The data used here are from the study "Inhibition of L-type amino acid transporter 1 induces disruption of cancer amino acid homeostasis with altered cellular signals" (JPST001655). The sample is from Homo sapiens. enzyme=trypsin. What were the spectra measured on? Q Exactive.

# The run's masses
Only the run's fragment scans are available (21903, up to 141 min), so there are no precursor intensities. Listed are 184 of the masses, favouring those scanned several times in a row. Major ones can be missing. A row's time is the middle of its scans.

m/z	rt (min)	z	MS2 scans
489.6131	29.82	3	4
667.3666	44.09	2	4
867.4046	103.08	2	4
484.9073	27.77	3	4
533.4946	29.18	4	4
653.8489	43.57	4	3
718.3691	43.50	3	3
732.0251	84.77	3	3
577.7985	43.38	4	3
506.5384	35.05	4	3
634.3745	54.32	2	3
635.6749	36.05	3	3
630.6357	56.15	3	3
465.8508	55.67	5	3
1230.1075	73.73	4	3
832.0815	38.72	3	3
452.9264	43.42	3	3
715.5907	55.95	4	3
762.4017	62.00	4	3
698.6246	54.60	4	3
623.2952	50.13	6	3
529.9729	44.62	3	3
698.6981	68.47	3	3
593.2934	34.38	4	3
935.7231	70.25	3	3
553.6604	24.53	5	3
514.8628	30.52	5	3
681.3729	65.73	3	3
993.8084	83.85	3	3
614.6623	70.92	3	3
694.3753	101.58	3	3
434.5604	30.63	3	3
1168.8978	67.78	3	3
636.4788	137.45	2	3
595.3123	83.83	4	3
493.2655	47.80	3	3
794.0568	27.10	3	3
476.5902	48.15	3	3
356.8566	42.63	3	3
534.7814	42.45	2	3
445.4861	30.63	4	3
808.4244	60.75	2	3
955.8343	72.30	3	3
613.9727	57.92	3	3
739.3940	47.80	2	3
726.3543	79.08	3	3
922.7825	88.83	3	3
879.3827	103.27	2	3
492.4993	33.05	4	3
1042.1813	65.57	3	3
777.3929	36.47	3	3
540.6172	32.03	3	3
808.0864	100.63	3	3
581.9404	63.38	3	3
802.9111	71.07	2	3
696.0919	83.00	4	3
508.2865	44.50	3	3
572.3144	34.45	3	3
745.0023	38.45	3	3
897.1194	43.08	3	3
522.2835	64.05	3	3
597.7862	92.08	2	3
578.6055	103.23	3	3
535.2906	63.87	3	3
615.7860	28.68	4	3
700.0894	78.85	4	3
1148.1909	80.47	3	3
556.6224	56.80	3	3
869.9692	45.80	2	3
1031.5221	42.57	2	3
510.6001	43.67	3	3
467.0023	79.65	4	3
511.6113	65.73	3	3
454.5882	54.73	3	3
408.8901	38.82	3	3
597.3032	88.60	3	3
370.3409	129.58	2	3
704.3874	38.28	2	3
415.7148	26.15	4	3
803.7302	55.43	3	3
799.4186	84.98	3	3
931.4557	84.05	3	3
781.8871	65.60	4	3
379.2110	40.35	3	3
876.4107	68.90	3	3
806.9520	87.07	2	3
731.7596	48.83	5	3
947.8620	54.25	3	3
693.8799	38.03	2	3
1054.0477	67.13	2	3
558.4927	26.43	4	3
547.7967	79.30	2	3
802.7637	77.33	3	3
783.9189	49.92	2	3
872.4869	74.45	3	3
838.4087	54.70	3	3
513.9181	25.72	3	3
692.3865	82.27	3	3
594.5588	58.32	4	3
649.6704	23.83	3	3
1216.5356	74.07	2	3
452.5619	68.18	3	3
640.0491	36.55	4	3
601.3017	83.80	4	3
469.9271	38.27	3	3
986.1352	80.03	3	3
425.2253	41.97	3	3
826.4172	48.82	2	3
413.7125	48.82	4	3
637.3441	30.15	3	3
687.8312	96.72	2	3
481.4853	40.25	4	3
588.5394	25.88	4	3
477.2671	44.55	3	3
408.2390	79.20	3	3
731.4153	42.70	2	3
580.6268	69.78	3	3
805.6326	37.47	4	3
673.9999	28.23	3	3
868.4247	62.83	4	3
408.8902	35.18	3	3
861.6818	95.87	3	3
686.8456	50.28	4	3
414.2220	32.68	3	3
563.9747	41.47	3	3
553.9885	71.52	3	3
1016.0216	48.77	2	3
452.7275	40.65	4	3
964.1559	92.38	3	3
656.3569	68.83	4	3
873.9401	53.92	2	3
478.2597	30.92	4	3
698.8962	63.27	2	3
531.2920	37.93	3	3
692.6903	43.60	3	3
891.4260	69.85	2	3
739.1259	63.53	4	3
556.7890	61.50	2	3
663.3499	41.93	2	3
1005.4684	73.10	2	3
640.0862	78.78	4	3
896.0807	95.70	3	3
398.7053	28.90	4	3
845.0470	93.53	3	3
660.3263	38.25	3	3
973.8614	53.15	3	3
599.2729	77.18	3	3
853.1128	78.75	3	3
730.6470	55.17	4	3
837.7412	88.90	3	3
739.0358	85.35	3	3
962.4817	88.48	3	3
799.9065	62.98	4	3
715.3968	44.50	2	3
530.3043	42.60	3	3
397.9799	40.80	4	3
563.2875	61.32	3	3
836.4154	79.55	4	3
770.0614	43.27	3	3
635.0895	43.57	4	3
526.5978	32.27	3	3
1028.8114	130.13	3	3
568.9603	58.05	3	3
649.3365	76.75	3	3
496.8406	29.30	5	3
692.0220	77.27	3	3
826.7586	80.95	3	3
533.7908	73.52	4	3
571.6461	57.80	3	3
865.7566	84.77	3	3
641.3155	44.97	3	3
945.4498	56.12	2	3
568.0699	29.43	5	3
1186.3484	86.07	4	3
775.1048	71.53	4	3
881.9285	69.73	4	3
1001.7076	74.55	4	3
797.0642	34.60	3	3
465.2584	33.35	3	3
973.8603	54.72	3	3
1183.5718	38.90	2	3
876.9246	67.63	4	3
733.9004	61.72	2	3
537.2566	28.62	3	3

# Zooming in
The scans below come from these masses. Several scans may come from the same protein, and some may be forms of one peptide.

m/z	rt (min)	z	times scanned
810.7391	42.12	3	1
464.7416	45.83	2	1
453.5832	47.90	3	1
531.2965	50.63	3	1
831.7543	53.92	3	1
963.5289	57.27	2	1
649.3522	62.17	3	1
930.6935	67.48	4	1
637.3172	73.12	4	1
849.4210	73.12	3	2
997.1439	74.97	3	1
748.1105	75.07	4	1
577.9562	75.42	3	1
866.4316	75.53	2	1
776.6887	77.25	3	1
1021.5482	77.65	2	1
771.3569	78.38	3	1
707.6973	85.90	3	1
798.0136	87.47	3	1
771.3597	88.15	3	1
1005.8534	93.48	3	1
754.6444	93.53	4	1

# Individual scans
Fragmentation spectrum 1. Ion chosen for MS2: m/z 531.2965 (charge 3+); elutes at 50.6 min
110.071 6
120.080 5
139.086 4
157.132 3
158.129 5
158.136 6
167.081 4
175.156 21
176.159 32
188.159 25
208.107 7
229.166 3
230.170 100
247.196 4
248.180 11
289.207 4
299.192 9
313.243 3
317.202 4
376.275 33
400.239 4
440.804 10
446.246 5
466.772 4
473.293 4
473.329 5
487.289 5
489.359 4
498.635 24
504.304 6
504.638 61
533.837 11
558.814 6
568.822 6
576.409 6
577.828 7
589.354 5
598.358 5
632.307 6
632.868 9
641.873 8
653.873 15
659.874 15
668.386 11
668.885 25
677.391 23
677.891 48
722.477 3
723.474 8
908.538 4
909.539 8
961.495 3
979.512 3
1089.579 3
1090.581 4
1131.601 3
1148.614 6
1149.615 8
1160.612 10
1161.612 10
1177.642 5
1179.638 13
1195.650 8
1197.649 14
Interpretation: no confident match

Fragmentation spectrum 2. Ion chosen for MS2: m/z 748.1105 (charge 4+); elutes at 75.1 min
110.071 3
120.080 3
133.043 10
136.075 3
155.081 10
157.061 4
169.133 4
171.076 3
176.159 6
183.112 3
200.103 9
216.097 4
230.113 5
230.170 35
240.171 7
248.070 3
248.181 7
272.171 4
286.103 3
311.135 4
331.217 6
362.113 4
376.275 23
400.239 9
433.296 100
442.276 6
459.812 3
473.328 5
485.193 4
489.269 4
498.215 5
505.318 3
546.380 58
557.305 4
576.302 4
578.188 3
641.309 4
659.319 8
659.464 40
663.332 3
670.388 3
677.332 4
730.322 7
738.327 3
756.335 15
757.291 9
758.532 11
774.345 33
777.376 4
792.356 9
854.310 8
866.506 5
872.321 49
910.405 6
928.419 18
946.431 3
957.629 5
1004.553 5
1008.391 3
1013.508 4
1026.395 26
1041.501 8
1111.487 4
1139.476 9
Interpretation: [TMT6plex]-TS[Phospho]GSDDPGIC[Carbamidomethyl]SNTDSTQAQVLLGK[TMT6plex]
Confidence: likely
Alternative assignments: [TMT6plex]-TSGS[Phospho]DDPGIC[Carbamidomethyl]SNTDSTQAQVLLGK[TMT6plex] (unlikely)
Same sequence; the site is what is uncertain.
Source protein: EH domain-binding protein 1 (EHBP1, Q8NDI1)
Interpreted peaks (best match):
110.071 3 n/a
120.080 3 n/a
133.043 10 immonium C(cam)
136.075 3 n/a
155.081 10 int PG
157.061 4 n/a
169.133 4 n/a
171.076 3 n/a
176.159 6 n/a
183.112 3 n/a
200.103 9 int QA
216.097 4 int NT
230.113 5 int TQ
230.170 35 intact tag
240.171 7 n/a
248.070 3 int C[Carbamidomethyl]S
248.181 7 n/a
272.171 4 n/a
286.103 3 n/a
311.135 4 n/a
331.217 6 b1
362.113 4 int C[Carbamidomethyl]SN
376.275 23 y1
400.239 9 b2-H3PO4
433.296 100 y2
442.276 6 n/a
459.812 3 n/a
473.328 5 n/a
485.193 4 n/a
489.269 4 n/a
498.215 5 b2
505.318 3 n/a
546.380 58 y3
557.305 4 n/a
576.302 4 n/a
578.188 3 n/a
641.309 4 n/a
659.319 8 b5-H3PO4
659.464 40 y4
663.332 3 n/a
670.388 3 n/a
677.332 4 n/a
730.322 7 n/a
738.327 3 n/a
756.335 15 n/a
757.291 9 b5
758.532 11 y5
774.345 33 b6-H3PO4
777.376 4 n/a
792.356 9 n/a
854.310 8 b6-H2O
866.506 5 n/a
872.321 49 b6
910.405 6 n/a
928.419 18 b8-H3PO4
946.431 3 n/a
957.629 5 y7
1004.553 5 n/a
1008.391 3 b8-H2O
1013.508 4 n/a
1026.395 26 b8
1041.501 8 b9-H3PO4
1111.487 4 a9
1139.476 9 b9

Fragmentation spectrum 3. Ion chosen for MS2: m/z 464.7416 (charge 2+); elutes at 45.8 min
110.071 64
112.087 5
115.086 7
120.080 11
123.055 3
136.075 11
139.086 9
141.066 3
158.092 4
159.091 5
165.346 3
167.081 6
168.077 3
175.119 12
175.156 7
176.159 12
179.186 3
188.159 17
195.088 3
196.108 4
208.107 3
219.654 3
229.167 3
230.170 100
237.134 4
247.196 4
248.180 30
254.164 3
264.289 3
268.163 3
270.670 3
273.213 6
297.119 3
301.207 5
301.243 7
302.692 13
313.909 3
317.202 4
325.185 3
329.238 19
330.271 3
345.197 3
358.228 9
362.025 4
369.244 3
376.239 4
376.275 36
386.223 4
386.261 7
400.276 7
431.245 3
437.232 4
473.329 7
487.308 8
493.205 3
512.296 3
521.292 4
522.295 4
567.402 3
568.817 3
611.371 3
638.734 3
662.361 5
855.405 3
Interpretation: unassigned

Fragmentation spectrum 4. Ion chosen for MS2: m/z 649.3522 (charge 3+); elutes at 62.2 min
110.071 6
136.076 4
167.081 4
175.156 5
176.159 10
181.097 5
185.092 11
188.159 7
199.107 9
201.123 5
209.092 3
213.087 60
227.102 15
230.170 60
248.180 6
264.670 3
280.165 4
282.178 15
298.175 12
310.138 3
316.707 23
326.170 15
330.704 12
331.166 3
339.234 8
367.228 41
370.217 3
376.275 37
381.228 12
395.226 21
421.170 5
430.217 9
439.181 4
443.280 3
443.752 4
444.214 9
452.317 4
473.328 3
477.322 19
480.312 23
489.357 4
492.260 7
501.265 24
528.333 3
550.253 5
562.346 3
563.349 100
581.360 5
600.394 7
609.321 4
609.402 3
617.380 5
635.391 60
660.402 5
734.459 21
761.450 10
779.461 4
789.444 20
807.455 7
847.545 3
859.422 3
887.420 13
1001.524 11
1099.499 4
Interpretation: [TMT6plex]-HLT[Phospho]PEPDIVASTK[TMT6plex]
Confidence: confident
Alternative assignments: n/a
Source protein: WD repeat-containing protein 44 (WDR44, Q5JSH3)
Interpreted peaks:
110.071 6 immonium H
136.076 4 n/a
167.081 4 n/a
175.156 5 n/a
176.159 10 n/a
181.097 5 n/a
185.092 11 int PD-CO
188.159 7 n/a
199.107 9 int PE-CO
201.123 5 n/a
209.092 3 int PE-H2O
213.087 60 int PD
227.102 15 int PE
230.170 60 intact tag
248.180 6 n/a
264.670 3 n/a
280.165 4 n/a
282.178 15 b3-H3PO4++
298.175 12 n/a
310.138 3 n/a
316.707 23 n/a
326.170 15 int PDI
330.704 12 b4-H3PO4++
331.166 3 b3++
339.234 8 a1
367.228 41 b1
370.217 3 n/a
376.275 37 y1
381.228 12 n/a
395.226 21 b5-H3PO4++
421.170 5 n/a
430.217 9 n/a
439.181 4 int PEPD
443.280 3 n/a
443.752 4 b6-H3PO4++
444.214 9 b5++
452.317 4 a2
473.328 3 n/a
477.322 19 y2
480.312 23 b2
489.357 4 n/a
492.260 7 n/a
501.265 24 b7-H3PO4++
528.333 3 n/a
550.253 5 b7++
562.346 3 n/a
563.349 100 b3-H3PO4
581.360 5 n/a
600.394 7 n/a
609.321 4 n/a
609.402 3 n/a
617.380 5 y4-H2O
635.391 60 y4
660.402 5 b4-H3PO4
734.459 21 y5
761.450 10 n/a
779.461 4 n/a
789.444 20 b5-H3PO4
807.455 7 n/a
847.545 3 y6
859.422 3 a5
887.420 13 b5
1001.524 11 b7-H3PO4
1099.499 4 b7

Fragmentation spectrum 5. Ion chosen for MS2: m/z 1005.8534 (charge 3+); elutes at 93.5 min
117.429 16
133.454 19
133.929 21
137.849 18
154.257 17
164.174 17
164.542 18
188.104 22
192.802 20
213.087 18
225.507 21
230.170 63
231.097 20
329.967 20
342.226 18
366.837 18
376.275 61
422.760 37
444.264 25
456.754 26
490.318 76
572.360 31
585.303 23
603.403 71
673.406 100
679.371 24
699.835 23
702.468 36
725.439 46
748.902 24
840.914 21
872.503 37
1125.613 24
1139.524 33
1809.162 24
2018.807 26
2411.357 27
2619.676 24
Interpretation: [TMT6plex]-LTQTSS[Phospho]TEQLNVLETETEVLNK[TMT6plex]
Confidence: possible
Alternative assignments: [TMT6plex]-LTQTS[Phospho]STEQLNVLETETEVLNK[TMT6plex] (unlikely); [TMT6plex]-LTQTSST[Phospho]EQLNVLETETEVLNK[TMT6plex] (unlikely)
Same sequence; the site is what is uncertain.
Source protein: WD repeat-containing protein 44 (WDR44, Q5JSH3)
Interpreted peaks (best match):
117.429 16 n/a
133.454 19 n/a
133.929 21 n/a
137.849 18 n/a
154.257 17 n/a
164.174 17 n/a
164.542 18 n/a
188.104 22 n/a
192.802 20 n/a
213.087 18 n/a
225.507 21 n/a
230.170 63 intact tag
231.097 20 n/a
329.967 20 n/a
342.226 18 n/a
366.837 18 n/a
376.275 61 y1
422.760 37 n/a
444.264 25 n/a
456.754 26 n/a
490.318 76 y2
572.360 31 b3
585.303 23 n/a
603.403 71 y3
673.406 100 b4
679.371 24 n/a
699.835 23 n/a
702.468 36 y4
725.439 46 n/a
748.902 24 n/a
840.914 21 n/a
872.503 37 n/a
1125.613 24 n/a
1139.524 33 b8-H2O
1809.162 24 n/a
2018.807 26 n/a
2411.357 27 n/a
2619.676 24 n/a

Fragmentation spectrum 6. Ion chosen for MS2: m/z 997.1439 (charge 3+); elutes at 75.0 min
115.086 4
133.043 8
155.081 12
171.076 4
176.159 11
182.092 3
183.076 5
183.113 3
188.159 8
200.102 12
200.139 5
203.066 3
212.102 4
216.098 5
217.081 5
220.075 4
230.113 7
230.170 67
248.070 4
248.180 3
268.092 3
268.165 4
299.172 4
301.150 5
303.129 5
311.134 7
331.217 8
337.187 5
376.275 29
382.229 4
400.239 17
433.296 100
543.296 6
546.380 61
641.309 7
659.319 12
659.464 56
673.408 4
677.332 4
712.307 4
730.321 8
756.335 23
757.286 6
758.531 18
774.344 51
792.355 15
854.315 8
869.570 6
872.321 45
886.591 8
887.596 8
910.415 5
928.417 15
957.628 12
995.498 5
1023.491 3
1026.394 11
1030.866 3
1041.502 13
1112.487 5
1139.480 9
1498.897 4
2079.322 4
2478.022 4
Interpretation: [TMT6plex]-TS[Phospho]GSDDPGIC[Carbamidomethyl]SNTDSTQAQVLLGK[TMT6plex]
Confidence: possible
Alternative assignments: [TMT6plex]-TSGS[Phospho]DDPGIC[Carbamidomethyl]SNTDSTQAQVLLGK[TMT6plex] (possible)
Same sequence; the site is what is uncertain.
Source protein: EH domain-binding protein 1 (EHBP1, Q8NDI1)
Interpreted peaks (best match):
115.086 4 n/a
133.043 8 immonium C(cam)
155.081 12 int PG
171.076 4 n/a
176.159 11 n/a
182.092 3 n/a
183.076 5 n/a
183.113 3 n/a
188.159 8 n/a
200.102 12 int QA
200.139 5 n/a
203.066 3 int SD
212.102 4 int TQ-H2O
216.098 5 int NT
217.081 5 int TD
220.075 4 int C[Carbamidomethyl]S-CO
230.113 7 int TQ
230.170 67 intact tag
248.070 4 int C[Carbamidomethyl]S
248.180 3 n/a
268.092 3 n/a
268.165 4 int PGI
299.172 4 int AQV
301.150 5 int TQA
303.129 5 int SNT
311.134 7 n/a
331.217 8 b1
337.187 5 n/a
376.275 29 y1
382.229 4 n/a
400.239 17 b2-H3PO4
433.296 100 y2
543.296 6 n/a
546.380 61 y3
641.309 7 n/a
659.319 12 b5-H3PO4
659.464 56 y4
673.408 4 n/a
677.332 4 n/a
712.307 4 n/a
730.321 8 n/a
756.335 23 n/a
757.286 6 n/a
758.531 18 y5
774.344 51 b6-H3PO4
792.355 15 n/a
854.315 8 b6-H2O
869.570 6 y6-NH3
872.321 45 b6
886.591 8 y6
887.596 8 y6 isotope
910.415 5 n/a
928.417 15 b8-H3PO4
957.628 12 y7
995.498 5 n/a
1023.491 3 n/a
1026.394 11 b8
1030.866 3 n/a
1041.502 13 b9-H3PO4
1112.487 5 n/a
1139.480 9 b9
1498.897 4 n/a
2079.322 4 n/a
2478.022 4 n/a

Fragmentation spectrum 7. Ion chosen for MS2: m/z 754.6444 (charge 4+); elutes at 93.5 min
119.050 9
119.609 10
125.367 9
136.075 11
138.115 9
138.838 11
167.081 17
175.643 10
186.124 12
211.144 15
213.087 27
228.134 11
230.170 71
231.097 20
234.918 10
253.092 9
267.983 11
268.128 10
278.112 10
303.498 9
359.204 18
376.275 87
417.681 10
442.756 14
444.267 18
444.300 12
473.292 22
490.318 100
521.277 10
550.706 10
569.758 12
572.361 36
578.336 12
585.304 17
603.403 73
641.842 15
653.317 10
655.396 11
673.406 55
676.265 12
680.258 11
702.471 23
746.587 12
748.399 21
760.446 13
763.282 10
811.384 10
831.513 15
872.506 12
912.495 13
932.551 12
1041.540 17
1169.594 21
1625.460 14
Interpretation: [TMT6plex]-LTQTSS[Phospho]TEQLNVLETETEVLNK[TMT6plex]
Confidence: possible
Alternative assignments: [TMT6plex]-LTQTSST[Phospho]EQLNVLETETEVLNK[TMT6plex] (unlikely); [TMT6plex]-LTQTSSTEQLNVLET[Phospho]ETEVLNK[TMT6plex] (unlikely)
Same sequence; the site is what is uncertain.
Source protein: WD repeat-containing protein 44 (WDR44, Q5JSH3)
Interpreted peaks (best match):
119.050 9 n/a
119.609 10 n/a
125.367 9 n/a
136.075 11 n/a
138.115 9 n/a
138.838 11 n/a
167.081 17 n/a
175.643 10 n/a
186.124 12 n/a
211.144 15 n/a
213.087 27 int TE-H2O
228.134 11 int LN
230.170 71 intact tag
231.097 20 int TE
234.918 10 n/a
253.092 9 n/a
267.983 11 n/a
268.128 10 n/a
278.112 10 n/a
303.498 9 n/a
359.204 18 n/a
376.275 87 y1
417.681 10 n/a
442.756 14 n/a
444.267 18 n/a
444.300 12 b2
473.292 22 y2-NH3
490.318 100 y2
521.277 10 n/a
550.706 10 n/a
569.758 12 n/a
572.361 36 b3
578.336 12 n/a
585.304 17 n/a
603.403 73 y3
641.842 15 n/a
653.317 10 n/a
655.396 11 b4-H2O
673.406 55 b4
676.265 12 n/a
680.258 11 n/a
702.471 23 y4
746.587 12 n/a
748.399 21 n/a
760.446 13 b5
763.282 10 n/a
811.384 10 n/a
831.513 15 y5
872.506 12 n/a
912.495 13 n/a
932.551 12 y6
1041.540 17 n/a
1169.594 21 n/a
1625.460 14 n/a

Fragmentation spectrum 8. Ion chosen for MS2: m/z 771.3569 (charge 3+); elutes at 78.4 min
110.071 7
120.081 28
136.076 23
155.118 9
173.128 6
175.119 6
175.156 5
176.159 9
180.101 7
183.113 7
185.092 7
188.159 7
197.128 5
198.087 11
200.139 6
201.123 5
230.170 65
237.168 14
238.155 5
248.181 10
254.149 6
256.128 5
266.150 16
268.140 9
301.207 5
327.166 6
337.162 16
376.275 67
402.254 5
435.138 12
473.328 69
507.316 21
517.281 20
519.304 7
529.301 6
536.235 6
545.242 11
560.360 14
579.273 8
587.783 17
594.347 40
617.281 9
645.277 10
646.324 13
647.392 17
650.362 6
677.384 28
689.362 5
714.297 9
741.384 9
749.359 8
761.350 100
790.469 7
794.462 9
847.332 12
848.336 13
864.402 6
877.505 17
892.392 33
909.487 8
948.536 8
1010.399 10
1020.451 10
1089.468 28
Interpretation: [TMT6plex]-ATDEDMQS[Phospho]LASLM[Oxidation]SMK[TMT6plex]
Confidence: probable
Alternative assignments: [TMT6plex]-ATDEDMQSLAS[Phospho]LM[Oxidation]SMK[TMT6plex] (unlikely)
Same sequence; the site is what is uncertain.
Source protein: EH domain-binding protein 1 (EHBP1, Q8NDI1)
Interpreted peaks (best match):
110.071 7 n/a
120.081 28 n/a
136.076 23 n/a
155.118 9 n/a
173.128 6 n/a
175.119 6 n/a
175.156 5 n/a
176.159 9 n/a
180.101 7 n/a
183.113 7 n/a
185.092 7 n/a
188.159 7 n/a
197.128 5 n/a
198.087 11 n/a
200.139 6 n/a
201.123 5 n/a
230.170 65 intact tag
237.168 14 n/a
238.155 5 n/a
248.181 10 n/a
254.149 6 n/a
256.128 5 n/a
266.150 16 n/a
268.140 9 n/a
301.207 5 b1
327.166 6 n/a
337.162 16 n/a
376.275 67 y1
402.254 5 b2
435.138 12 n/a
473.328 69 n/a
507.316 21 y2
517.281 20 b3
519.304 7 n/a
529.301 6 n/a
536.235 6 n/a
545.242 11 n/a
560.360 14 n/a
579.273 8 n/a
587.783 17 n/a
594.347 40 y3
617.281 9 n/a
645.277 10 n/a
646.324 13 b4
647.392 17 n/a
650.362 6 n/a
677.384 28 y4-CH4SO
689.362 5 n/a
714.297 9 n/a
741.384 9 y4
749.359 8 n/a
761.350 100 b5
790.469 7 y5-CH4SO
794.462 9 n/a
847.332 12 n/a
848.336 13 n/a
864.402 6 n/a
877.505 17 y6-CH4SO
892.392 33 b6
909.487 8 n/a
948.536 8 y7-CH4SO
1010.399 10 n/a
1020.451 10 b7
1089.468 28 b8-H3PO4

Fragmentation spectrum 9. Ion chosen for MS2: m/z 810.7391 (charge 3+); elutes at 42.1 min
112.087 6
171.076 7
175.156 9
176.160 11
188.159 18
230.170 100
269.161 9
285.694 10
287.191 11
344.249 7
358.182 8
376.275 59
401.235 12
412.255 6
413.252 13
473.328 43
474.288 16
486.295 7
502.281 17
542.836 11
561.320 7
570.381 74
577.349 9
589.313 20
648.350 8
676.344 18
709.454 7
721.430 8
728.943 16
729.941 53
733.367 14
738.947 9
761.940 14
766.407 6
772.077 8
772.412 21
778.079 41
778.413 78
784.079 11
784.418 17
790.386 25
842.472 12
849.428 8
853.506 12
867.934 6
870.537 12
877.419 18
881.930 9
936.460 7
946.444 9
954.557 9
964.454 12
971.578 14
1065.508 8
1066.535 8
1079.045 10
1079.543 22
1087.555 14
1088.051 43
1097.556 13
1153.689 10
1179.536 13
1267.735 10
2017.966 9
Interpretation: [TMT6plex]-GGGTSSGGSSTNS[Phospho]LTGSRPPK[TMT6plex]
Confidence: confident
Alternative assignments: n/a
Source protein: Early estrogen-induced gene 1 protein (EEIG1, Q5T9C2)
Interpreted peaks:
112.087 6 immonium R-NH3
171.076 7 n/a
175.156 9 n/a
176.160 11 n/a
188.159 18 n/a
230.170 100 intact tag
269.161 9 n/a
285.694 10 y3++
287.191 11 b1
344.249 7 n/a
358.182 8 n/a
376.275 59 y1
401.235 12 b3
412.255 6 n/a
413.252 13 n/a
473.328 43 y2
474.288 16 a4
486.295 7 y7++
502.281 17 b4
542.836 11 y8++
561.320 7 a5
570.381 74 y3
577.349 9 y9-H3PO4++
589.313 20 b5
648.350 8 a6
676.344 18 b6
709.454 7 y4-NH3
721.430 8 n/a
728.943 16 n/a
729.941 53 n/a
733.367 14 b7
738.947 9 n/a
761.940 14 n/a
766.407 6 n/a
772.077 8 n/a
772.412 21 n/a
778.079 41 prec-H3PO4+++
778.413 78 prec-H3PO4+++ isotope
784.079 11 n/a
784.418 17 n/a
790.386 25 b8
842.472 12 n/a
849.428 8 y14++
853.506 12 y6-NH3
867.934 6 n/a
870.537 12 y6
877.419 18 b9
881.930 9 b18-H3PO4++
936.460 7 a10
946.444 9 b10-H2O
954.557 9 y7-NH3
964.454 12 b10
971.578 14 y7
1065.508 8 b11
1066.535 8 n/a
1079.045 10 n/a
1079.543 22 n/a
1087.555 14 n/a
1088.051 43 n/a
1097.556 13 n/a
1153.689 10 y9-H3PO4
1179.536 13 b12
1267.735 10 y10-H3PO4
2017.966 9 n/a

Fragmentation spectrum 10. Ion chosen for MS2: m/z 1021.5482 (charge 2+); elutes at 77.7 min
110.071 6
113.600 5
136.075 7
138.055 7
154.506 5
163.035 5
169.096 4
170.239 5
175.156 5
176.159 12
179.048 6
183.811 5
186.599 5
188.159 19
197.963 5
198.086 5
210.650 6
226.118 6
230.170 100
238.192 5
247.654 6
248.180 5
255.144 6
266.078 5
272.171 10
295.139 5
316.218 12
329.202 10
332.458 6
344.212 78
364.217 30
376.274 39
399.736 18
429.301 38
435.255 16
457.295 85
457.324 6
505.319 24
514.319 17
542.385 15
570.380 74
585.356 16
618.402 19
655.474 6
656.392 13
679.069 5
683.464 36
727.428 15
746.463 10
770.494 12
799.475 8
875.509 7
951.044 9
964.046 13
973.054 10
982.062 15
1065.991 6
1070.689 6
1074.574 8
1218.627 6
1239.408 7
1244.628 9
Interpretation: [TMT6plex]-NLLLST[Phospho]SEEQIEK[TMT6plex]
Confidence: possible
Alternative assignments: [TMT6plex]-NLLLSTS[Phospho]EEQIEK[TMT6plex] (unlikely)
Same sequence; the site is what is uncertain.
Source protein: Interferon alpha/beta receptor 1 (IFNAR1, P17181)
Interpreted peaks (best match):
110.071 6 n/a
113.600 5 n/a
136.075 7 n/a
138.055 7 n/a
154.506 5 n/a
163.035 5 n/a
169.096 4 n/a
170.239 5 n/a
175.156 5 n/a
176.159 12 n/a
179.048 6 n/a
183.811 5 n/a
186.599 5 n/a
188.159 19 n/a
197.963 5 n/a
198.086 5 n/a
210.650 6 n/a
226.118 6 n/a
230.170 100 intact tag
238.192 5 n/a
247.654 6 n/a
248.180 5 n/a
255.144 6 n/a
266.078 5 n/a
272.171 10 n/a
295.139 5 n/a
316.218 12 a1
329.202 10 n/a
332.458 6 n/a
344.212 78 b1
364.217 30 n/a
376.274 39 y1
399.736 18 n/a
429.301 38 a2
435.255 16 n/a
457.295 85 b2
457.324 6 n/a
505.319 24 y2
514.319 17 n/a
542.385 15 a3
570.380 74 b3
585.356 16 n/a
618.402 19 y3
655.474 6 n/a
656.392 13 n/a
679.069 5 n/a
683.464 36 b4
727.428 15 n/a
746.463 10 y4
770.494 12 b5
799.475 8 n/a
875.509 7 y5
951.044 9 n/a
964.046 13 n/a
973.054 10 n/a
982.062 15 n/a
1065.991 6 n/a
1070.689 6 n/a
1074.574 8 n/a
1218.627 6 n/a
1239.408 7 n/a
1244.628 9 n/a

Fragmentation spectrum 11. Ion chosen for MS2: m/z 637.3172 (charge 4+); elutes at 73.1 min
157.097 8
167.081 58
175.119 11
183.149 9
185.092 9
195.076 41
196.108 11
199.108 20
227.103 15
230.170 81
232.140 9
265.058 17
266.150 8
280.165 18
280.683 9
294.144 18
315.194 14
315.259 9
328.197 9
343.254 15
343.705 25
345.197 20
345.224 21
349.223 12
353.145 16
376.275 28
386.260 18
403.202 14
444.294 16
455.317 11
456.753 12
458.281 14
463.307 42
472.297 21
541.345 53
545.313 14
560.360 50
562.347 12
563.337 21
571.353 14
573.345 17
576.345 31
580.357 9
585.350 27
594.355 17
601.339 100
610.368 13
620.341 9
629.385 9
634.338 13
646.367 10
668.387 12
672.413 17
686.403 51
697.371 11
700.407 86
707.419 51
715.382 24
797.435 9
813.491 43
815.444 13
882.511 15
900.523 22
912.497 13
Interpretation: [TMT6plex]-DLSTS[Phospho]PK[TMT6plex]PS[Phospho]PIPS[Phospho]PVLGR
Confidence: probable
Alternative assignments: n/a
Source protein: EH domain-binding protein 1 (EHBP1, Q8NDI1)
Interpreted peaks:
157.097 8 n/a
167.081 58 n/a
175.119 11 y1
183.149 9 n/a
185.092 9 n/a
195.076 41 n/a
196.108 11 n/a
199.108 20 n/a
227.103 15 n/a
230.170 81 intact tag
232.140 9 y2
265.058 17 n/a
266.150 8 n/a
280.165 18 n/a
280.683 9 n/a
294.144 18 n/a
315.194 14 n/a
315.259 9 n/a
328.197 9 y3-NH3
343.254 15 n/a
343.705 25 n/a
345.197 20 b1
345.224 21 y3
349.223 12 n/a
353.145 16 n/a
376.275 28 n/a
386.260 18 n/a
403.202 14 y7++
444.294 16 y4
455.317 11 n/a
456.753 12 n/a
458.281 14 b2
463.307 42 n/a
472.297 21 n/a
541.345 53 y5
545.313 14 b3
560.360 50 n/a
562.347 12 n/a
563.337 21 n/a
571.353 14 n/a
573.345 17 n/a
576.345 31 n/a
580.357 9 n/a
585.350 27 b7-H3PO4++
594.355 17 n/a
601.339 100 n/a
610.368 13 y6-H3PO4
620.341 9 n/a
629.385 9 n/a
634.338 13 b7++
646.367 10 b4
668.387 12 n/a
672.413 17 n/a
686.403 51 n/a
697.371 11 n/a
700.407 86 n/a
707.419 51 y7-H3PO4
715.382 24 b5-H3PO4
797.435 9 n/a
813.491 43 n/a
815.444 13 n/a
882.511 15 n/a
900.523 22 n/a
912.497 13 n/a

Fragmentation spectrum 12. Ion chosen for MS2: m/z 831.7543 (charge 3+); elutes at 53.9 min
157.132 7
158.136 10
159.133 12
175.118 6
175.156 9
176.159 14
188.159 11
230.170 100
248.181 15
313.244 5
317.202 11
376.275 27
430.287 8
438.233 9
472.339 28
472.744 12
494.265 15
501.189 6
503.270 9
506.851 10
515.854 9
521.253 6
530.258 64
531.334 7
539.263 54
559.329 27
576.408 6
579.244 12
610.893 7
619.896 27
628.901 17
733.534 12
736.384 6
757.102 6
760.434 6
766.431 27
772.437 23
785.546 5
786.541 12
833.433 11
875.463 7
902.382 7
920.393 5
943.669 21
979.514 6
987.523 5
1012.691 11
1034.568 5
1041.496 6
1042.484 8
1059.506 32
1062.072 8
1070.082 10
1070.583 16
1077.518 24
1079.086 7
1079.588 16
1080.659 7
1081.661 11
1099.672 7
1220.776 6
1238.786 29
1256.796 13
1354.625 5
Interpretation: [TMT6plex]-SLEC[Carbamidomethyl]RS[Phospho]DPES[Phospho]PIK[TMT6plex]K[TMT6plex]
Confidence: confident
Alternative assignments: n/a
Source protein: EH domain-binding protein 1 (EHBP1, Q8NDI1)
Interpreted peaks:
157.132 7 n/a
158.136 10 n/a
159.133 12 n/a
175.118 6 n/a
175.156 9 n/a
176.159 14 n/a
188.159 11 n/a
230.170 100 intact tag
248.181 15 n/a
313.244 5 n/a
317.202 11 b1
376.275 27 y1
430.287 8 b2
438.233 9 b5++
472.339 28 y4++
472.744 12 b6-H3PO4++
494.265 15 n/a
501.189 6 n/a
503.270 9 n/a
506.851 10 y5-H3PO4++
515.854 9 n/a
521.253 6 n/a
530.258 64 b7-H3PO4++
531.334 7 a3
539.263 54 n/a
559.329 27 b3
576.408 6 n/a
579.244 12 b7++
610.893 7 n/a
619.896 27 y7-H3PO4++
628.901 17 n/a
733.534 12 y2
736.384 6 n/a
757.102 6 n/a
760.434 6 n/a
766.431 27 n/a
772.437 23 n/a
785.546 5 n/a
786.541 12 n/a
833.433 11 n/a
875.463 7 b5
902.382 7 n/a
920.393 5 n/a
943.669 21 y4
979.514 6 n/a
987.523 5 n/a
1012.691 11 y5-H3PO4
1034.568 5 n/a
1041.496 6 n/a
1042.484 8 n/a
1059.506 32 n/a
1062.072 8 n/a
1070.082 10 n/a
1070.583 16 n/a
1077.518 24 n/a
1079.086 7 n/a
1079.588 16 n/a
1080.659 7 n/a
1081.661 11 n/a
1099.672 7 n/a
1220.776 6 n/a
1238.786 29 y7-H3PO4
1256.796 13 n/a
1354.625 5 n/a

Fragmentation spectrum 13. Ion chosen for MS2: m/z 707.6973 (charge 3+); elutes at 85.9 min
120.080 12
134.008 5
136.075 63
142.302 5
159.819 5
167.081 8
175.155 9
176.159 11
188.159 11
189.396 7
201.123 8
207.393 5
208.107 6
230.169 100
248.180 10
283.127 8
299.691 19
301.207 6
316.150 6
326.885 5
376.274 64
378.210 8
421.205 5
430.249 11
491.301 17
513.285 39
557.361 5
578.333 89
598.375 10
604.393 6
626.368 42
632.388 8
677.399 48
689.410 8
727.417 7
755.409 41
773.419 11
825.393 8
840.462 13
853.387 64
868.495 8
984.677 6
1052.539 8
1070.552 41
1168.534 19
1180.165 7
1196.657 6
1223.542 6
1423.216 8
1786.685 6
Interpretation: [TMT6plex]-AET[Phospho]LELSDLYVSDK[TMT6plex]
Confidence: confident
Alternative assignments: n/a
Source protein: EH domain-binding protein 1 (EHBP1, Q8NDI1)
Interpreted peaks:
120.080 12 n/a
134.008 5 n/a
136.075 63 immonium Y
142.302 5 n/a
159.819 5 n/a
167.081 8 n/a
175.155 9 n/a
176.159 11 n/a
188.159 11 n/a
189.396 7 n/a
201.123 8 int LS
207.393 5 n/a
208.107 6 n/a
230.169 100 intact tag
248.180 10 n/a
283.127 8 n/a
299.691 19 n/a
301.207 6 b1
316.150 6 int LSD
326.885 5 n/a
376.274 64 y1
378.210 8 n/a
421.205 5 n/a
430.249 11 b2
491.301 17 y2
513.285 39 b3-H3PO4
557.361 5 n/a
578.333 89 y3
598.375 10 n/a
604.393 6 n/a
626.368 42 b4-H3PO4
632.388 8 n/a
677.399 48 y4
689.410 8 n/a
727.417 7 n/a
755.409 41 b5-H3PO4
773.419 11 n/a
825.393 8 a5
840.462 13 y5
853.387 64 b5
868.495 8 b6-H3PO4
984.677 6 n/a
1052.539 8 n/a
1070.552 41 b8-H3PO4
1168.534 19 b8
1180.165 7 n/a
1196.657 6 n/a
1223.542 6 n/a
1423.216 8 n/a
1786.685 6 n/a

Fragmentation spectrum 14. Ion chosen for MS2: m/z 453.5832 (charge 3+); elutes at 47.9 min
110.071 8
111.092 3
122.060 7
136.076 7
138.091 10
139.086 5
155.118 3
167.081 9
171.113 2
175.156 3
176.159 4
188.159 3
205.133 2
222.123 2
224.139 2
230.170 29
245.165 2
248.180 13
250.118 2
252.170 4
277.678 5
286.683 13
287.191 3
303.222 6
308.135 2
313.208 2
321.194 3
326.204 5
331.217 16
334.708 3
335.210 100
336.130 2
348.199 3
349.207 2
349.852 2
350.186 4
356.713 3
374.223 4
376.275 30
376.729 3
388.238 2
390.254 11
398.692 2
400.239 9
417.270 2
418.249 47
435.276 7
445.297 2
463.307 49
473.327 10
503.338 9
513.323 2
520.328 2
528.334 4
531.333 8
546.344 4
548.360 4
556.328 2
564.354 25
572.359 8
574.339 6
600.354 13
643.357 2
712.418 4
Interpretation: [TMT6plex]-TSLS[Phospho]PTSK[TMT6plex]
Confidence: confident
Alternative assignments: n/a
Source protein: EH domain-binding protein 1 (EHBP1, Q8NDI1)
Interpreted peaks:
110.071 8 n/a
111.092 3 n/a
122.060 7 n/a
136.076 7 n/a
138.091 10 n/a
139.086 5 n/a
155.118 3 n/a
167.081 9 n/a
171.113 2 n/a
175.156 3 n/a
176.159 4 n/a
188.159 3 n/a
205.133 2 n/a
222.123 2 n/a
224.139 2 n/a
230.170 29 intact tag
245.165 2 n/a
248.180 13 n/a
250.118 2 n/a
252.170 4 n/a
277.678 5 n/a
286.683 13 n/a
287.191 3 n/a
303.222 6 a1
308.135 2 n/a
313.208 2 n/a
321.194 3 n/a
326.204 5 n/a
331.217 16 b1
334.708 3 n/a
335.210 100 n/a
336.130 2 n/a
348.199 3 n/a
349.207 2 n/a
349.852 2 n/a
350.186 4 n/a
356.713 3 n/a
374.223 4 n/a
376.275 30 y1
376.729 3 n/a
388.238 2 n/a
390.254 11 a2
398.692 2 n/a
400.239 9 b2-H2O
417.270 2 n/a
418.249 47 b2
435.276 7 n/a
445.297 2 y2-H2O
463.307 49 y2
473.327 10 n/a
503.338 9 a3
513.323 2 b3-H2O
520.328 2 n/a
528.334 4 n/a
531.333 8 b3
546.344 4 y3-H2O
548.360 4 n/a
556.328 2 n/a
564.354 25 y3
572.359 8 n/a
574.339 6 n/a
600.354 13 b4-H3PO4
643.357 2 n/a
712.418 4 n/a

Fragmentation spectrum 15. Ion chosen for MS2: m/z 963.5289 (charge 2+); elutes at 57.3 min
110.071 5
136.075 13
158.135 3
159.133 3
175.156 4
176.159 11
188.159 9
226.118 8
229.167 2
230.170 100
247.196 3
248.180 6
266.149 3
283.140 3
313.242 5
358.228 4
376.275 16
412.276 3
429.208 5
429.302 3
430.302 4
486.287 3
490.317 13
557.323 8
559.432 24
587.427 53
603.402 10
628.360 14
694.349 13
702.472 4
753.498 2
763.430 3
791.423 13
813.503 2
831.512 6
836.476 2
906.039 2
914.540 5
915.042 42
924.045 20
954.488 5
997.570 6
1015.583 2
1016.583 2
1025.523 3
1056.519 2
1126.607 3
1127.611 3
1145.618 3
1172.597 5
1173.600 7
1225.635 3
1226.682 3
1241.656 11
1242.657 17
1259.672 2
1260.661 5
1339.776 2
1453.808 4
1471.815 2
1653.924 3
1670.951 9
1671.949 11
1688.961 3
Interpretation: [TMT6plex]-K[TMT6plex]PS[Phospho]EDEVLNK[TMT6plex]
Confidence: confident
Alternative assignments: n/a
Source protein: EH domain-binding protein 1 (EHBP1, Q8NDI1)
Interpreted peaks:
110.071 5 n/a
136.075 13 n/a
158.135 3 n/a
159.133 3 n/a
175.156 4 n/a
176.159 11 n/a
188.159 9 n/a
226.118 8 n/a
229.167 2 n/a
230.170 100 intact tag
247.196 3 n/a
248.180 6 n/a
266.149 3 n/a
283.140 3 n/a
313.242 5 n/a
358.228 4 n/a
376.275 16 y1
412.276 3 n/a
429.208 5 n/a
429.302 3 n/a
430.302 4 n/a
486.287 3 n/a
490.317 13 y2
557.323 8 n/a
559.432 24 a1
587.427 53 b1
603.402 10 y3
628.360 14 n/a
694.349 13 n/a
702.472 4 y4
753.498 2 b3-H3PO4
763.430 3 n/a
791.423 13 n/a
813.503 2 y5-H2O
831.512 6 y5
836.476 2 n/a
906.039 2 n/a
914.540 5 prec-H3PO4++
915.042 42 n/a
924.045 20 n/a
954.488 5 n/a
997.570 6 b5-H3PO4
1015.583 2 n/a
1016.583 2 n/a
1025.523 3 n/a
1056.519 2 n/a
1126.607 3 b6-H3PO4
1127.611 3 b6-H3PO4 isotope
1145.618 3 n/a
1172.597 5 n/a
1173.600 7 n/a
1225.635 3 n/a
1226.682 3 n/a
1241.656 11 y9-H3PO4
1242.657 17 y9-H3PO4 isotope
1259.672 2 n/a
1260.661 5 n/a
1339.776 2 n/a
1453.808 4 n/a
1471.815 2 n/a
1653.924 3 n/a
1670.951 9 n/a
1671.949 11 n/a
1688.961 3 n/a

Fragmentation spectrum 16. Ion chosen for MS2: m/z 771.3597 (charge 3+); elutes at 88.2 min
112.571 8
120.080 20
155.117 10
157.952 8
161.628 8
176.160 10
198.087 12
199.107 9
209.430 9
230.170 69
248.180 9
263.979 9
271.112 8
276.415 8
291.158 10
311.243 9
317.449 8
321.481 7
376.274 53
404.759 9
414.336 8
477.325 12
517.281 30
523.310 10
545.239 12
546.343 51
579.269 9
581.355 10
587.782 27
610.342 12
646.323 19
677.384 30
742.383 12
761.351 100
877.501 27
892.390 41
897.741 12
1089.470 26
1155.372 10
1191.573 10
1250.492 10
The same precursor as scan 8, but 10 min later. A modification may sit on another residue here, which would move the fragments between the two sites. The peaks in common include scan 8's b3, b4, b5, b6 and y1.
Interpretation: [TMT6plex]-ATDEDMQS[Phospho]LASLMSM[Oxidation]K[TMT6plex]
Confidence: probable
Alternative assignments: n/a
Source protein: EH domain-binding protein 1 (EHBP1, Q8NDI1)
Interpreted peaks:
112.571 8 n/a
120.080 20 n/a
155.117 10 n/a
157.952 8 n/a
161.628 8 n/a
176.160 10 n/a
198.087 12 n/a
199.107 9 n/a
209.430 9 n/a
230.170 69 intact tag
248.180 9 n/a
263.979 9 n/a
271.112 8 n/a
276.415 8 n/a
291.158 10 n/a
311.243 9 n/a
317.449 8 n/a
321.481 7 n/a
376.274 53 y1
404.759 9 n/a
414.336 8 n/a
477.325 12 n/a
517.281 30 b3
523.310 10 y2
545.239 12 n/a
546.343 51 y3-CH4SO
579.269 9 n/a
581.355 10 n/a
587.782 27 n/a
610.342 12 y3
646.323 19 b4
677.384 30 y4-CH4SO
742.383 12 n/a
761.351 100 b5
877.501 27 y6-CH4SO
892.390 41 b6
897.741 12 n/a
1089.470 26 b8-H3PO4
1155.372 10 n/a
1191.573 10 n/a
1250.492 10 n/a

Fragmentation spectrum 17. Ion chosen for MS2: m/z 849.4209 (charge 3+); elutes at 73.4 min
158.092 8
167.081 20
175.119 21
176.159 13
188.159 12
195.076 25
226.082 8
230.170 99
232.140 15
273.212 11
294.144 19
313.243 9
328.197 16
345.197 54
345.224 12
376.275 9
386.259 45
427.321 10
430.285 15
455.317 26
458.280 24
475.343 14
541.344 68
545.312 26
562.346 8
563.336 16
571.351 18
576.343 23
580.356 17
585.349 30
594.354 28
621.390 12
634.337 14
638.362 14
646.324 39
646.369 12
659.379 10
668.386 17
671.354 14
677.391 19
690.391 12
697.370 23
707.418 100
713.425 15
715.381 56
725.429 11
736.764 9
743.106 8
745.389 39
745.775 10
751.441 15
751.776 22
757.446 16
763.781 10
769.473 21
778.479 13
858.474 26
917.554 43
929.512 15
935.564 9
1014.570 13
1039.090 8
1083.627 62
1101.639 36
Same neutral mass as scan 11, at another charge and at about the same time. Shared peaks include that scan's b1, b2, b3, b7++, y1, y2, y3 and y5.
Interpretation: [TMT6plex]-DLSTS[Phospho]PK[TMT6plex]PS[Phospho]PIPS[Phospho]PVLGR
Confidence: probable
Alternative assignments: n/a
Source protein: EH domain-binding protein 1 (EHBP1, Q8NDI1)
Interpreted peaks:
158.092 8 y1-NH3
167.081 20 n/a
175.119 21 y1
176.159 13 n/a
188.159 12 n/a
195.076 25 n/a
226.082 8 n/a
230.170 99 intact tag
232.140 15 y2
273.212 11 n/a
294.144 19 n/a
313.243 9 n/a
328.197 16 y3-NH3
345.197 54 b1
345.224 12 y3
376.275 9 n/a
386.259 45 n/a
427.321 10 n/a
430.285 15 a2
455.317 26 n/a
458.280 24 b2
475.343 14 n/a
541.344 68 y5
545.312 26 b3
562.346 8 n/a
563.336 16 n/a
571.351 18 n/a
576.343 23 n/a
580.356 17 n/a
585.349 30 b7-H3PO4++
594.354 28 n/a
621.390 12 n/a
634.337 14 b7++
638.362 14 n/a
646.324 39 n/a
646.369 12 n/a
659.379 10 n/a
668.386 17 n/a
671.354 14 n/a
677.391 19 n/a
690.391 12 n/a
697.370 23 n/a
707.418 100 y7-H3PO4
713.425 15 n/a
715.381 56 b5-H3PO4
725.429 11 n/a
736.764 9 n/a
743.106 8 n/a
745.389 39 n/a
745.775 10 n/a
751.441 15 n/a
751.776 22 n/a
757.446 16 n/a
763.781 10 n/a
769.473 21 n/a
778.479 13 n/a
858.474 26 n/a
917.554 43 y9-H3PO4
929.512 15 n/a
935.564 9 n/a
1014.570 13 n/a
1039.090 8 n/a
1083.627 62 n/a
1101.639 36 n/a

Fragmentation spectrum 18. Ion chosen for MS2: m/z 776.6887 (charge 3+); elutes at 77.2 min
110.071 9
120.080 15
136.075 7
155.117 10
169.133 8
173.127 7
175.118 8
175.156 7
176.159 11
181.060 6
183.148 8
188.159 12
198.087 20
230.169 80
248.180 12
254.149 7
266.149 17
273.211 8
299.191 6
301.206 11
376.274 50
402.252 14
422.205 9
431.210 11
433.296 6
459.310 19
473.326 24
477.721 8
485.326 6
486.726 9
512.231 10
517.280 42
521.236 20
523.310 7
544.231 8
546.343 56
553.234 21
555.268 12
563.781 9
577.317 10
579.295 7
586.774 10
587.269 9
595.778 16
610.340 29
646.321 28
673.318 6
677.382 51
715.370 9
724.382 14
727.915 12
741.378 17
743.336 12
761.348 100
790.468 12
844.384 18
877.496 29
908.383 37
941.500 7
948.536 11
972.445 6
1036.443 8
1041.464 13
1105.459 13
Against scan 16, the neutral mass is about 15.99 Da heavier. Shared peaks include that scan's b3, b4, b5, y1, y2 and y3. Shifted by that mass: scan 16's b6 to 908.383.
Interpretation: [TMT6plex]-ATDEDM[Oxidation]QS[Phospho]LASLMSM[Oxidation]K[TMT6plex]
Confidence: confident
Alternative assignments: n/a
Source protein: EH domain-binding protein 1 (EHBP1, Q8NDI1)
Interpreted peaks:
110.071 9 n/a
120.080 15 n/a
136.075 7 n/a
155.117 10 n/a
169.133 8 n/a
173.127 7 n/a
175.118 8 n/a
175.156 7 n/a
176.159 11 n/a
181.060 6 n/a
183.148 8 n/a
188.159 12 n/a
198.087 20 n/a
230.169 80 intact tag
248.180 12 n/a
254.149 7 n/a
266.149 17 n/a
273.211 8 a1
299.191 6 n/a
301.206 11 b1
376.274 50 y1
402.252 14 b2
422.205 9 n/a
431.210 11 n/a
433.296 6 n/a
459.310 19 y2-CH4SO
473.326 24 n/a
477.721 8 n/a
485.326 6 n/a
486.726 9 n/a
512.231 10 n/a
517.280 42 b3
521.236 20 n/a
523.310 7 y2
544.231 8 n/a
546.343 56 y3-CH4SO
553.234 21 n/a
555.268 12 n/a
563.781 9 n/a
577.317 10 n/a
579.295 7 n/a
586.774 10 n/a
587.269 9 n/a
595.778 16 n/a
610.340 29 y3
646.321 28 b4
673.318 6 n/a
677.382 51 y4-CH4SO
715.370 9 n/a
724.382 14 n/a
727.915 12 n/a
741.378 17 y4
743.336 12 b5-H2O
761.348 100 b5
790.468 12 y5-CH4SO
844.384 18 b6-CH4SO
877.496 29 y6-CH4SO
908.383 37 b6
941.500 7 y6
948.536 11 y7-CH4SO
972.445 6 b7-CH4SO
1036.443 8 b7
1041.464 13 n/a
1105.459 13 b8-H3PO4

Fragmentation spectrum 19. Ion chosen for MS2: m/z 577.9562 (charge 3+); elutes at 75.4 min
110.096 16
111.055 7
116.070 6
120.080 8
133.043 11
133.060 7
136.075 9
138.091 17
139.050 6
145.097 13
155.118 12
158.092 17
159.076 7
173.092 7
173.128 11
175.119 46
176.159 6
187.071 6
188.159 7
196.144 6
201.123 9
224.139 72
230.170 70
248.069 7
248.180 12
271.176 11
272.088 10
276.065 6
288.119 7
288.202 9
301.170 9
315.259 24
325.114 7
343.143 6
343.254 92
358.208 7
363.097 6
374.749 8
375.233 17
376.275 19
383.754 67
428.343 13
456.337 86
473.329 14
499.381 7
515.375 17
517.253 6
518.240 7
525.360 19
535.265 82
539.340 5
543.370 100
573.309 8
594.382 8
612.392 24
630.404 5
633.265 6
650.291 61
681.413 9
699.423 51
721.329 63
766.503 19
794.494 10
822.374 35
Interpretation: [TMT6plex]-LLSSS[Phospho]LTADC[Carbamidomethyl]SLR
Confidence: probable
Alternative assignments: [TMT6plex]-LLSS[Phospho]SLTADC[Carbamidomethyl]SLR (unlikely)
Same sequence; the site is what is uncertain.
Source protein: N-alpha-acetyltransferase 30 (NAA30, Q147X3)
Interpreted peaks (best match):
110.096 16 n/a
111.055 7 n/a
116.070 6 n/a
120.080 8 n/a
133.043 11 immonium C(cam)
133.060 7 n/a
136.075 9 n/a
138.091 17 n/a
139.050 6 n/a
145.097 13 int TA-CO
155.118 12 n/a
158.092 17 y1-NH3
159.076 7 int AD-CO
173.092 7 int TA
173.128 11 int LS-CO
175.119 46 y1
176.159 6 n/a
187.071 6 int AD
188.159 7 n/a
196.144 6 n/a
201.123 9 int LS
224.139 72 n/a
230.170 70 intact tag
248.069 7 int C[Carbamidomethyl]S
248.180 12 n/a
271.176 11 y2-NH3
272.088 10 n/a
276.065 6 int DC[Carbamidomethyl]
288.119 7 int TAD
288.202 9 y2
301.170 9 n/a
315.259 24 a1
325.114 7 n/a
343.143 6 n/a
343.254 92 b1
358.208 7 y3-NH3
363.097 6 int DC[Carbamidomethyl]S
374.749 8 n/a
375.233 17 y3
376.275 19 n/a
383.754 67 n/a
428.343 13 a2
456.337 86 b2
473.329 14 n/a
499.381 7 n/a
515.375 17 a3
517.253 6 y4-H2O
518.240 7 y4-NH3
525.360 19 b3-H2O
535.265 82 y4
539.340 5 n/a
543.370 100 b3
573.309 8 n/a
594.382 8 n/a
612.392 24 b4-H2O
630.404 5 b4
633.265 6 y5-NH3
650.291 61 y5
681.413 9 n/a
699.423 51 b5-H3PO4
721.329 63 y6
766.503 19 n/a
794.494 10 n/a
822.374 35 y7

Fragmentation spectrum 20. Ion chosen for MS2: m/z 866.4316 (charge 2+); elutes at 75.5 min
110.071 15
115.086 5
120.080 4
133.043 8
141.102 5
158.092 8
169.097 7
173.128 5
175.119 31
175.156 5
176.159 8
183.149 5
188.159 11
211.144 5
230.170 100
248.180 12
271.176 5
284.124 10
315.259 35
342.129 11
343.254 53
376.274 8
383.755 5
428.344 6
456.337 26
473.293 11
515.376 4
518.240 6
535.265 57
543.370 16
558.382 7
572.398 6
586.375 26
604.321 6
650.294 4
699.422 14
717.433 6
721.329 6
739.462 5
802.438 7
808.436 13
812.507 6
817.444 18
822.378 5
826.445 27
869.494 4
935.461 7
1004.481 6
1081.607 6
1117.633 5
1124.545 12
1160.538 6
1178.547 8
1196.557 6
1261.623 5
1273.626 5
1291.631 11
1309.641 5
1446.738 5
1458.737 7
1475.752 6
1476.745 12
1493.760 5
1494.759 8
Same neutral mass as scan 19, at another charge and at about the same time. The peaks in common include scan 19's b1, b2, b3, y1, y4, y5, y6 and y7.
Interpretation: [TMT6plex]-LLSSS[Phospho]LTADC[Carbamidomethyl]SLR
Confidence: probable
Alternative assignments: [TMT6plex]-LLSS[Phospho]SLTADC[Carbamidomethyl]SLR (unlikely)
Same sequence; the site is what is uncertain.
Source protein: N-alpha-acetyltransferase 30 (NAA30, Q147X3)
Interpreted peaks (best match):
110.071 15 n/a
115.086 5 n/a
120.080 4 n/a
133.043 8 immonium C(cam)
141.102 5 n/a
158.092 8 y1-NH3
169.097 7 n/a
173.128 5 n/a
175.119 31 y1
175.156 5 n/a
176.159 8 n/a
183.149 5 n/a
188.159 11 n/a
211.144 5 n/a
230.170 100 intact tag
248.180 12 n/a
271.176 5 y2-NH3
284.124 10 n/a
315.259 35 a1
342.129 11 n/a
343.254 53 b1
376.274 8 n/a
383.755 5 n/a
428.344 6 a2
456.337 26 b2
473.293 11 n/a
515.376 4 a3
518.240 6 y4-NH3
535.265 57 y4
543.370 16 b3
558.382 7 n/a
572.398 6 n/a
586.375 26 n/a
604.321 6 n/a
650.294 4 y5
699.422 14 b5-H3PO4
717.433 6 n/a
721.329 6 y6
739.462 5 n/a
802.438 7 n/a
808.436 13 n/a
812.507 6 b6-H3PO4
817.444 18 prec-H3PO4++
822.378 5 y7
826.445 27 n/a
869.494 4 n/a
935.461 7 y8
1004.481 6 y9-H3PO4
1081.607 6 n/a
1117.633 5 n/a
1124.545 12 n/a
1160.538 6 n/a
1178.547 8 y11-H3PO4
1196.557 6 n/a
1261.623 5 n/a
1273.626 5 n/a
1291.631 11 y12-H3PO4
1309.641 5 n/a
1446.738 5 n/a
1458.737 7 n/a
1475.752 6 n/a
1476.745 12 n/a
1493.760 5 n/a
1494.759 8 n/a

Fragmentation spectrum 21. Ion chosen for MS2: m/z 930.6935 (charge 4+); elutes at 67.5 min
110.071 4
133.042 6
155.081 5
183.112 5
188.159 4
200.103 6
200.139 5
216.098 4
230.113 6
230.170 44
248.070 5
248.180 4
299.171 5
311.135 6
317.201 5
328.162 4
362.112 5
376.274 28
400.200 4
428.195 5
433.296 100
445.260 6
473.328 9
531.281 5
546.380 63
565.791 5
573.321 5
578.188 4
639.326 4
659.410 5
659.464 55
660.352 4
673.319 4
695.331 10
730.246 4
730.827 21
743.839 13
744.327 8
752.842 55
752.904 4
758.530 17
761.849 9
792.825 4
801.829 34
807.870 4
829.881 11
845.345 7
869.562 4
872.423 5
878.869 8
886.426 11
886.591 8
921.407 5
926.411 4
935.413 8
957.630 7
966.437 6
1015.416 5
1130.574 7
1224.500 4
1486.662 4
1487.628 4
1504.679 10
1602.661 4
Interpretation: [TMT6plex]-SQQSSGRTS[Phospho]GSDDPGIC[Carbamidomethyl]SNTDSTQAQVLLGK[TMT6plex]
Confidence: possible
Alternative assignments: [TMT6plex]-SQQSS[Phospho]GRTSGSDDPGIC[Carbamidomethyl]SNTDSTQAQVLLGK[TMT6plex] (unlikely); [TMT6plex]-SQQSSGRT[Phospho]SGSDDPGIC[Carbamidomethyl]SNTDSTQAQVLLGK[TMT6plex] (unlikely)
Same sequence; the site is what is uncertain.
Source protein: EH domain-binding protein 1 (EHBP1, Q8NDI1)
Interpreted peaks (best match):
110.071 4 n/a
133.042 6 immonium C(cam)
155.081 5 int PG
183.112 5 n/a
188.159 4 n/a
200.103 6 int QA
200.139 5 n/a
216.098 4 int QS
230.113 6 int TQ
230.170 44 intact tag
248.070 5 int C[Carbamidomethyl]S
248.180 4 n/a
299.171 5 int AQV
311.135 6 n/a
317.201 5 b1
328.162 4 int QAQ
362.112 5 int C[Carbamidomethyl]SN
376.274 28 y1
400.200 4 n/a
428.195 5 int PGIC[Carbamidomethyl]
433.296 100 y2
445.260 6 b2
473.328 9 n/a
531.281 5 b8++
546.380 63 y3
565.791 5 b9-H3PO4++
573.321 5 b3
578.188 4 n/a
639.326 4 n/a
659.410 5 n/a
659.464 55 y4
660.352 4 b4
673.319 4 n/a
695.331 10 b12-H3PO4++
730.246 4 n/a
730.827 21 n/a
743.839 13 n/a
744.327 8 b12++
752.842 55 b13-H3PO4++
752.904 4 n/a
758.530 17 y5
761.849 9 n/a
792.825 4 b13-H2O++
801.829 34 b13++
807.870 4 n/a
829.881 11 b15-H3PO4++
845.345 7 n/a
869.562 4 y6-NH3
872.423 5 n/a
878.869 8 b15++
886.426 11 b16-H3PO4++
886.591 8 y6
921.407 5 n/a
926.411 4 b16-H2O++
935.413 8 b16++
957.630 7 y7
966.437 6 b17-H3PO4++
1015.416 5 b17++
1130.574 7 b9-H3PO4
1224.500 4 n/a
1486.662 4 n/a
1487.628 4 b12
1504.679 10 b13-H3PO4
1602.661 4 b13

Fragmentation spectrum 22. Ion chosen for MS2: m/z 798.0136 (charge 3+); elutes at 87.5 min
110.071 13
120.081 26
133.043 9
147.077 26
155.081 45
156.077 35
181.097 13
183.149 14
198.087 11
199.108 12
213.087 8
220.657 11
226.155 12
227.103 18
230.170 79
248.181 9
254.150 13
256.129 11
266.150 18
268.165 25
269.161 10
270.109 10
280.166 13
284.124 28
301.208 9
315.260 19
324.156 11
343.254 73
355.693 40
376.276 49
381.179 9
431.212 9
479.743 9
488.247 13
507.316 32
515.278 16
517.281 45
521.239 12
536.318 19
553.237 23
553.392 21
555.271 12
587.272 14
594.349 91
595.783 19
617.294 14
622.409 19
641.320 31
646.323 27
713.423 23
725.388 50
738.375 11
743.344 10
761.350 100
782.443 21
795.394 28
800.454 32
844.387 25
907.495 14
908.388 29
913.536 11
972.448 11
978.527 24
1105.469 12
Relative to scan 18, the neutral mass is about 63.97 Da heavier. Recurring here: that scan's b1, b3, b4, b5, b6 and y1.
Interpretation: [TMT6plex]-ATDEDM[Oxidation]QS[Phospho]LAS[Phospho]LMSMK[TMT6plex]
Confidence: confident
Alternative assignments: n/a
Source protein: EH domain-binding protein 1 (EHBP1, Q8NDI1)
Interpreted peaks:
110.071 13 n/a
120.081 26 n/a
133.043 9 n/a
147.077 26 n/a
155.081 45 n/a
156.077 35 n/a
181.097 13 n/a
183.149 14 n/a
198.087 11 n/a
199.108 12 n/a
213.087 8 n/a
220.657 11 n/a
226.155 12 n/a
227.103 18 n/a
230.170 79 intact tag
248.181 9 n/a
254.150 13 n/a
256.129 11 n/a
266.150 18 n/a
268.165 25 n/a
269.161 10 n/a
270.109 10 n/a
280.166 13 n/a
284.124 28 n/a
301.208 9 b1
315.260 19 n/a
324.156 11 n/a
343.254 73 n/a
355.693 40 n/a
376.276 49 y1
381.179 9 n/a
431.212 9 n/a
479.743 9 n/a
488.247 13 n/a
507.316 32 y2
515.278 16 n/a
517.281 45 b3
521.239 12 n/a
536.318 19 n/a
553.237 23 n/a
553.392 21 n/a
555.271 12 n/a
587.272 14 n/a
594.349 91 y3
595.783 19 n/a
617.294 14 n/a
622.409 19 n/a
641.320 31 n/a
646.323 27 b4
713.423 23 n/a
725.388 50 y4
738.375 11 n/a
743.344 10 b5-H2O
761.350 100 b5
782.443 21 n/a
795.394 28 n/a
800.454 32 n/a
844.387 25 b6-CH4SO
907.495 14 y6-H3PO4
908.388 29 b6
913.536 11 n/a
972.448 11 b7-CH4SO
978.527 24 y7-H3PO4
1105.469 12 b8-H3PO4

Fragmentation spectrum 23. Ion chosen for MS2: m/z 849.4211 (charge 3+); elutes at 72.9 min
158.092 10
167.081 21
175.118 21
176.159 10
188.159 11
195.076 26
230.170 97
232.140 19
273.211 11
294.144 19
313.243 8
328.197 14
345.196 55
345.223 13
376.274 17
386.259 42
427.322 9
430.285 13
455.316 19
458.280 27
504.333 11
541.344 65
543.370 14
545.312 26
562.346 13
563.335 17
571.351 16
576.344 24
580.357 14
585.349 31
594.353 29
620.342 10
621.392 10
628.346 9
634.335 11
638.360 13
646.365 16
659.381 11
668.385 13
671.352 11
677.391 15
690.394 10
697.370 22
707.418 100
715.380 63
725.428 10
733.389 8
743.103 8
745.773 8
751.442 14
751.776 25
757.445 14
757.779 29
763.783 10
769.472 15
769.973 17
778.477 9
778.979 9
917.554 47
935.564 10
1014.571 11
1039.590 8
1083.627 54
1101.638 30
The same neutral mass and time as scan 11, whose b2, b3, b4, b7++, y2, y3 and y5 recur. So it is probably the same peptide, although on its own this scan gives no match.
Interpretation: unknown

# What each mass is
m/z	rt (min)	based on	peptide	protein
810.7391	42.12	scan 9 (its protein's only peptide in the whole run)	[TMT6plex]-GGGTSSGGSSTNS[Phospho]LTGSRPPK[TMT6plex]	EEIG1 (rests on one peptide)
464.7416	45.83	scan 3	unlabelled	-
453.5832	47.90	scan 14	[TMT6plex]-TSLS[Phospho]PTSK[TMT6plex]	EHBP1
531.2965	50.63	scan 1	unlabelled	-
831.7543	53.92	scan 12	[TMT6plex]-SLEC[Carbamidomethyl]RS[Phospho]DPES[Phospho]PIK[TMT6plex]K[TMT6plex]	EHBP1
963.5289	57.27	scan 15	[TMT6plex]-K[TMT6plex]PS[Phospho]EDEVLNK[TMT6plex]	EHBP1
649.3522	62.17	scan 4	[TMT6plex]-HLT[Phospho]PEPDIVASTK[TMT6plex]	WDR44
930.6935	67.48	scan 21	[TMT6plex]-SQQSSGRTS[Phospho]GSDDPGIC[Carbamidomethyl]SNTDSTQAQVLLGK[TMT6plex] (site uncertain)	EHBP1
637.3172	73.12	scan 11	[TMT6plex]-DLSTS[Phospho]PK[TMT6plex]PS[Phospho]PIPS[Phospho]PVLGR	EHBP1
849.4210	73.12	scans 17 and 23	[TMT6plex]-DLSTS[Phospho]PK[TMT6plex]PS[Phospho]PIPS[Phospho]PVLGR	EHBP1
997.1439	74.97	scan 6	[TMT6plex]-TS[Phospho]GSDDPGIC[Carbamidomethyl]SNTDSTQAQVLLGK[TMT6plex] (site uncertain)	EHBP1
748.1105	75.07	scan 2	[TMT6plex]-TS[Phospho]GSDDPGIC[Carbamidomethyl]SNTDSTQAQVLLGK[TMT6plex] (site uncertain)	EHBP1
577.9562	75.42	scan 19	[TMT6plex]-LLSSS[Phospho]LTADC[Carbamidomethyl]SLR (site uncertain)	NAA30
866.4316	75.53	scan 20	[TMT6plex]-LLSSS[Phospho]LTADC[Carbamidomethyl]SLR (site uncertain)	NAA30
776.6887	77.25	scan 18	[TMT6plex]-ATDEDM[Oxidation]QS[Phospho]LASLMSM[Oxidation]K[TMT6plex]	EHBP1
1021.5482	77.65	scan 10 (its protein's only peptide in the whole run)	[TMT6plex]-NLLLST[Phospho]SEEQIEK[TMT6plex] (site uncertain)	IFNAR1 (rests on one peptide)
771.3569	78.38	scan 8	[TMT6plex]-ATDEDMQS[Phospho]LASLM[Oxidation]SMK[TMT6plex] (site uncertain)	EHBP1
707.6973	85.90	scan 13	[TMT6plex]-AET[Phospho]LELSDLYVSDK[TMT6plex]	EHBP1
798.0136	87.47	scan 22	[TMT6plex]-ATDEDM[Oxidation]QS[Phospho]LAS[Phospho]LMSMK[TMT6plex]	EHBP1
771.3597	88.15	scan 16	[TMT6plex]-ATDEDMQS[Phospho]LASLMSM[Oxidation]K[TMT6plex]	EHBP1
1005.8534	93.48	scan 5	[TMT6plex]-LTQTSS[Phospho]TEQLNVLETETEVLNK[TMT6plex] (site uncertain)	WDR44
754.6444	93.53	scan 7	[TMT6plex]-LTQTSS[Phospho]TEQLNVLETETEVLNK[TMT6plex] (site uncertain)	WDR44

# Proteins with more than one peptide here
- Scans 2, 6, 8, 11, 12, 13, 14, 15, 16, 17, 18, 21 and 22: 8 peptides of EH domain-binding protein 1 (EHBP1, Q8NDI1). These scans cover residues 164-179, 424-441, 656-686, 692-705, 742-763 and 1056-1065 of its 1231 residues.
- Scans 4, 5 and 7: 2 peptides of WD repeat-containing protein 44 (WDR44, Q5JSH3). These scans cover residues 157-178 and 217-229 of its 913 residues.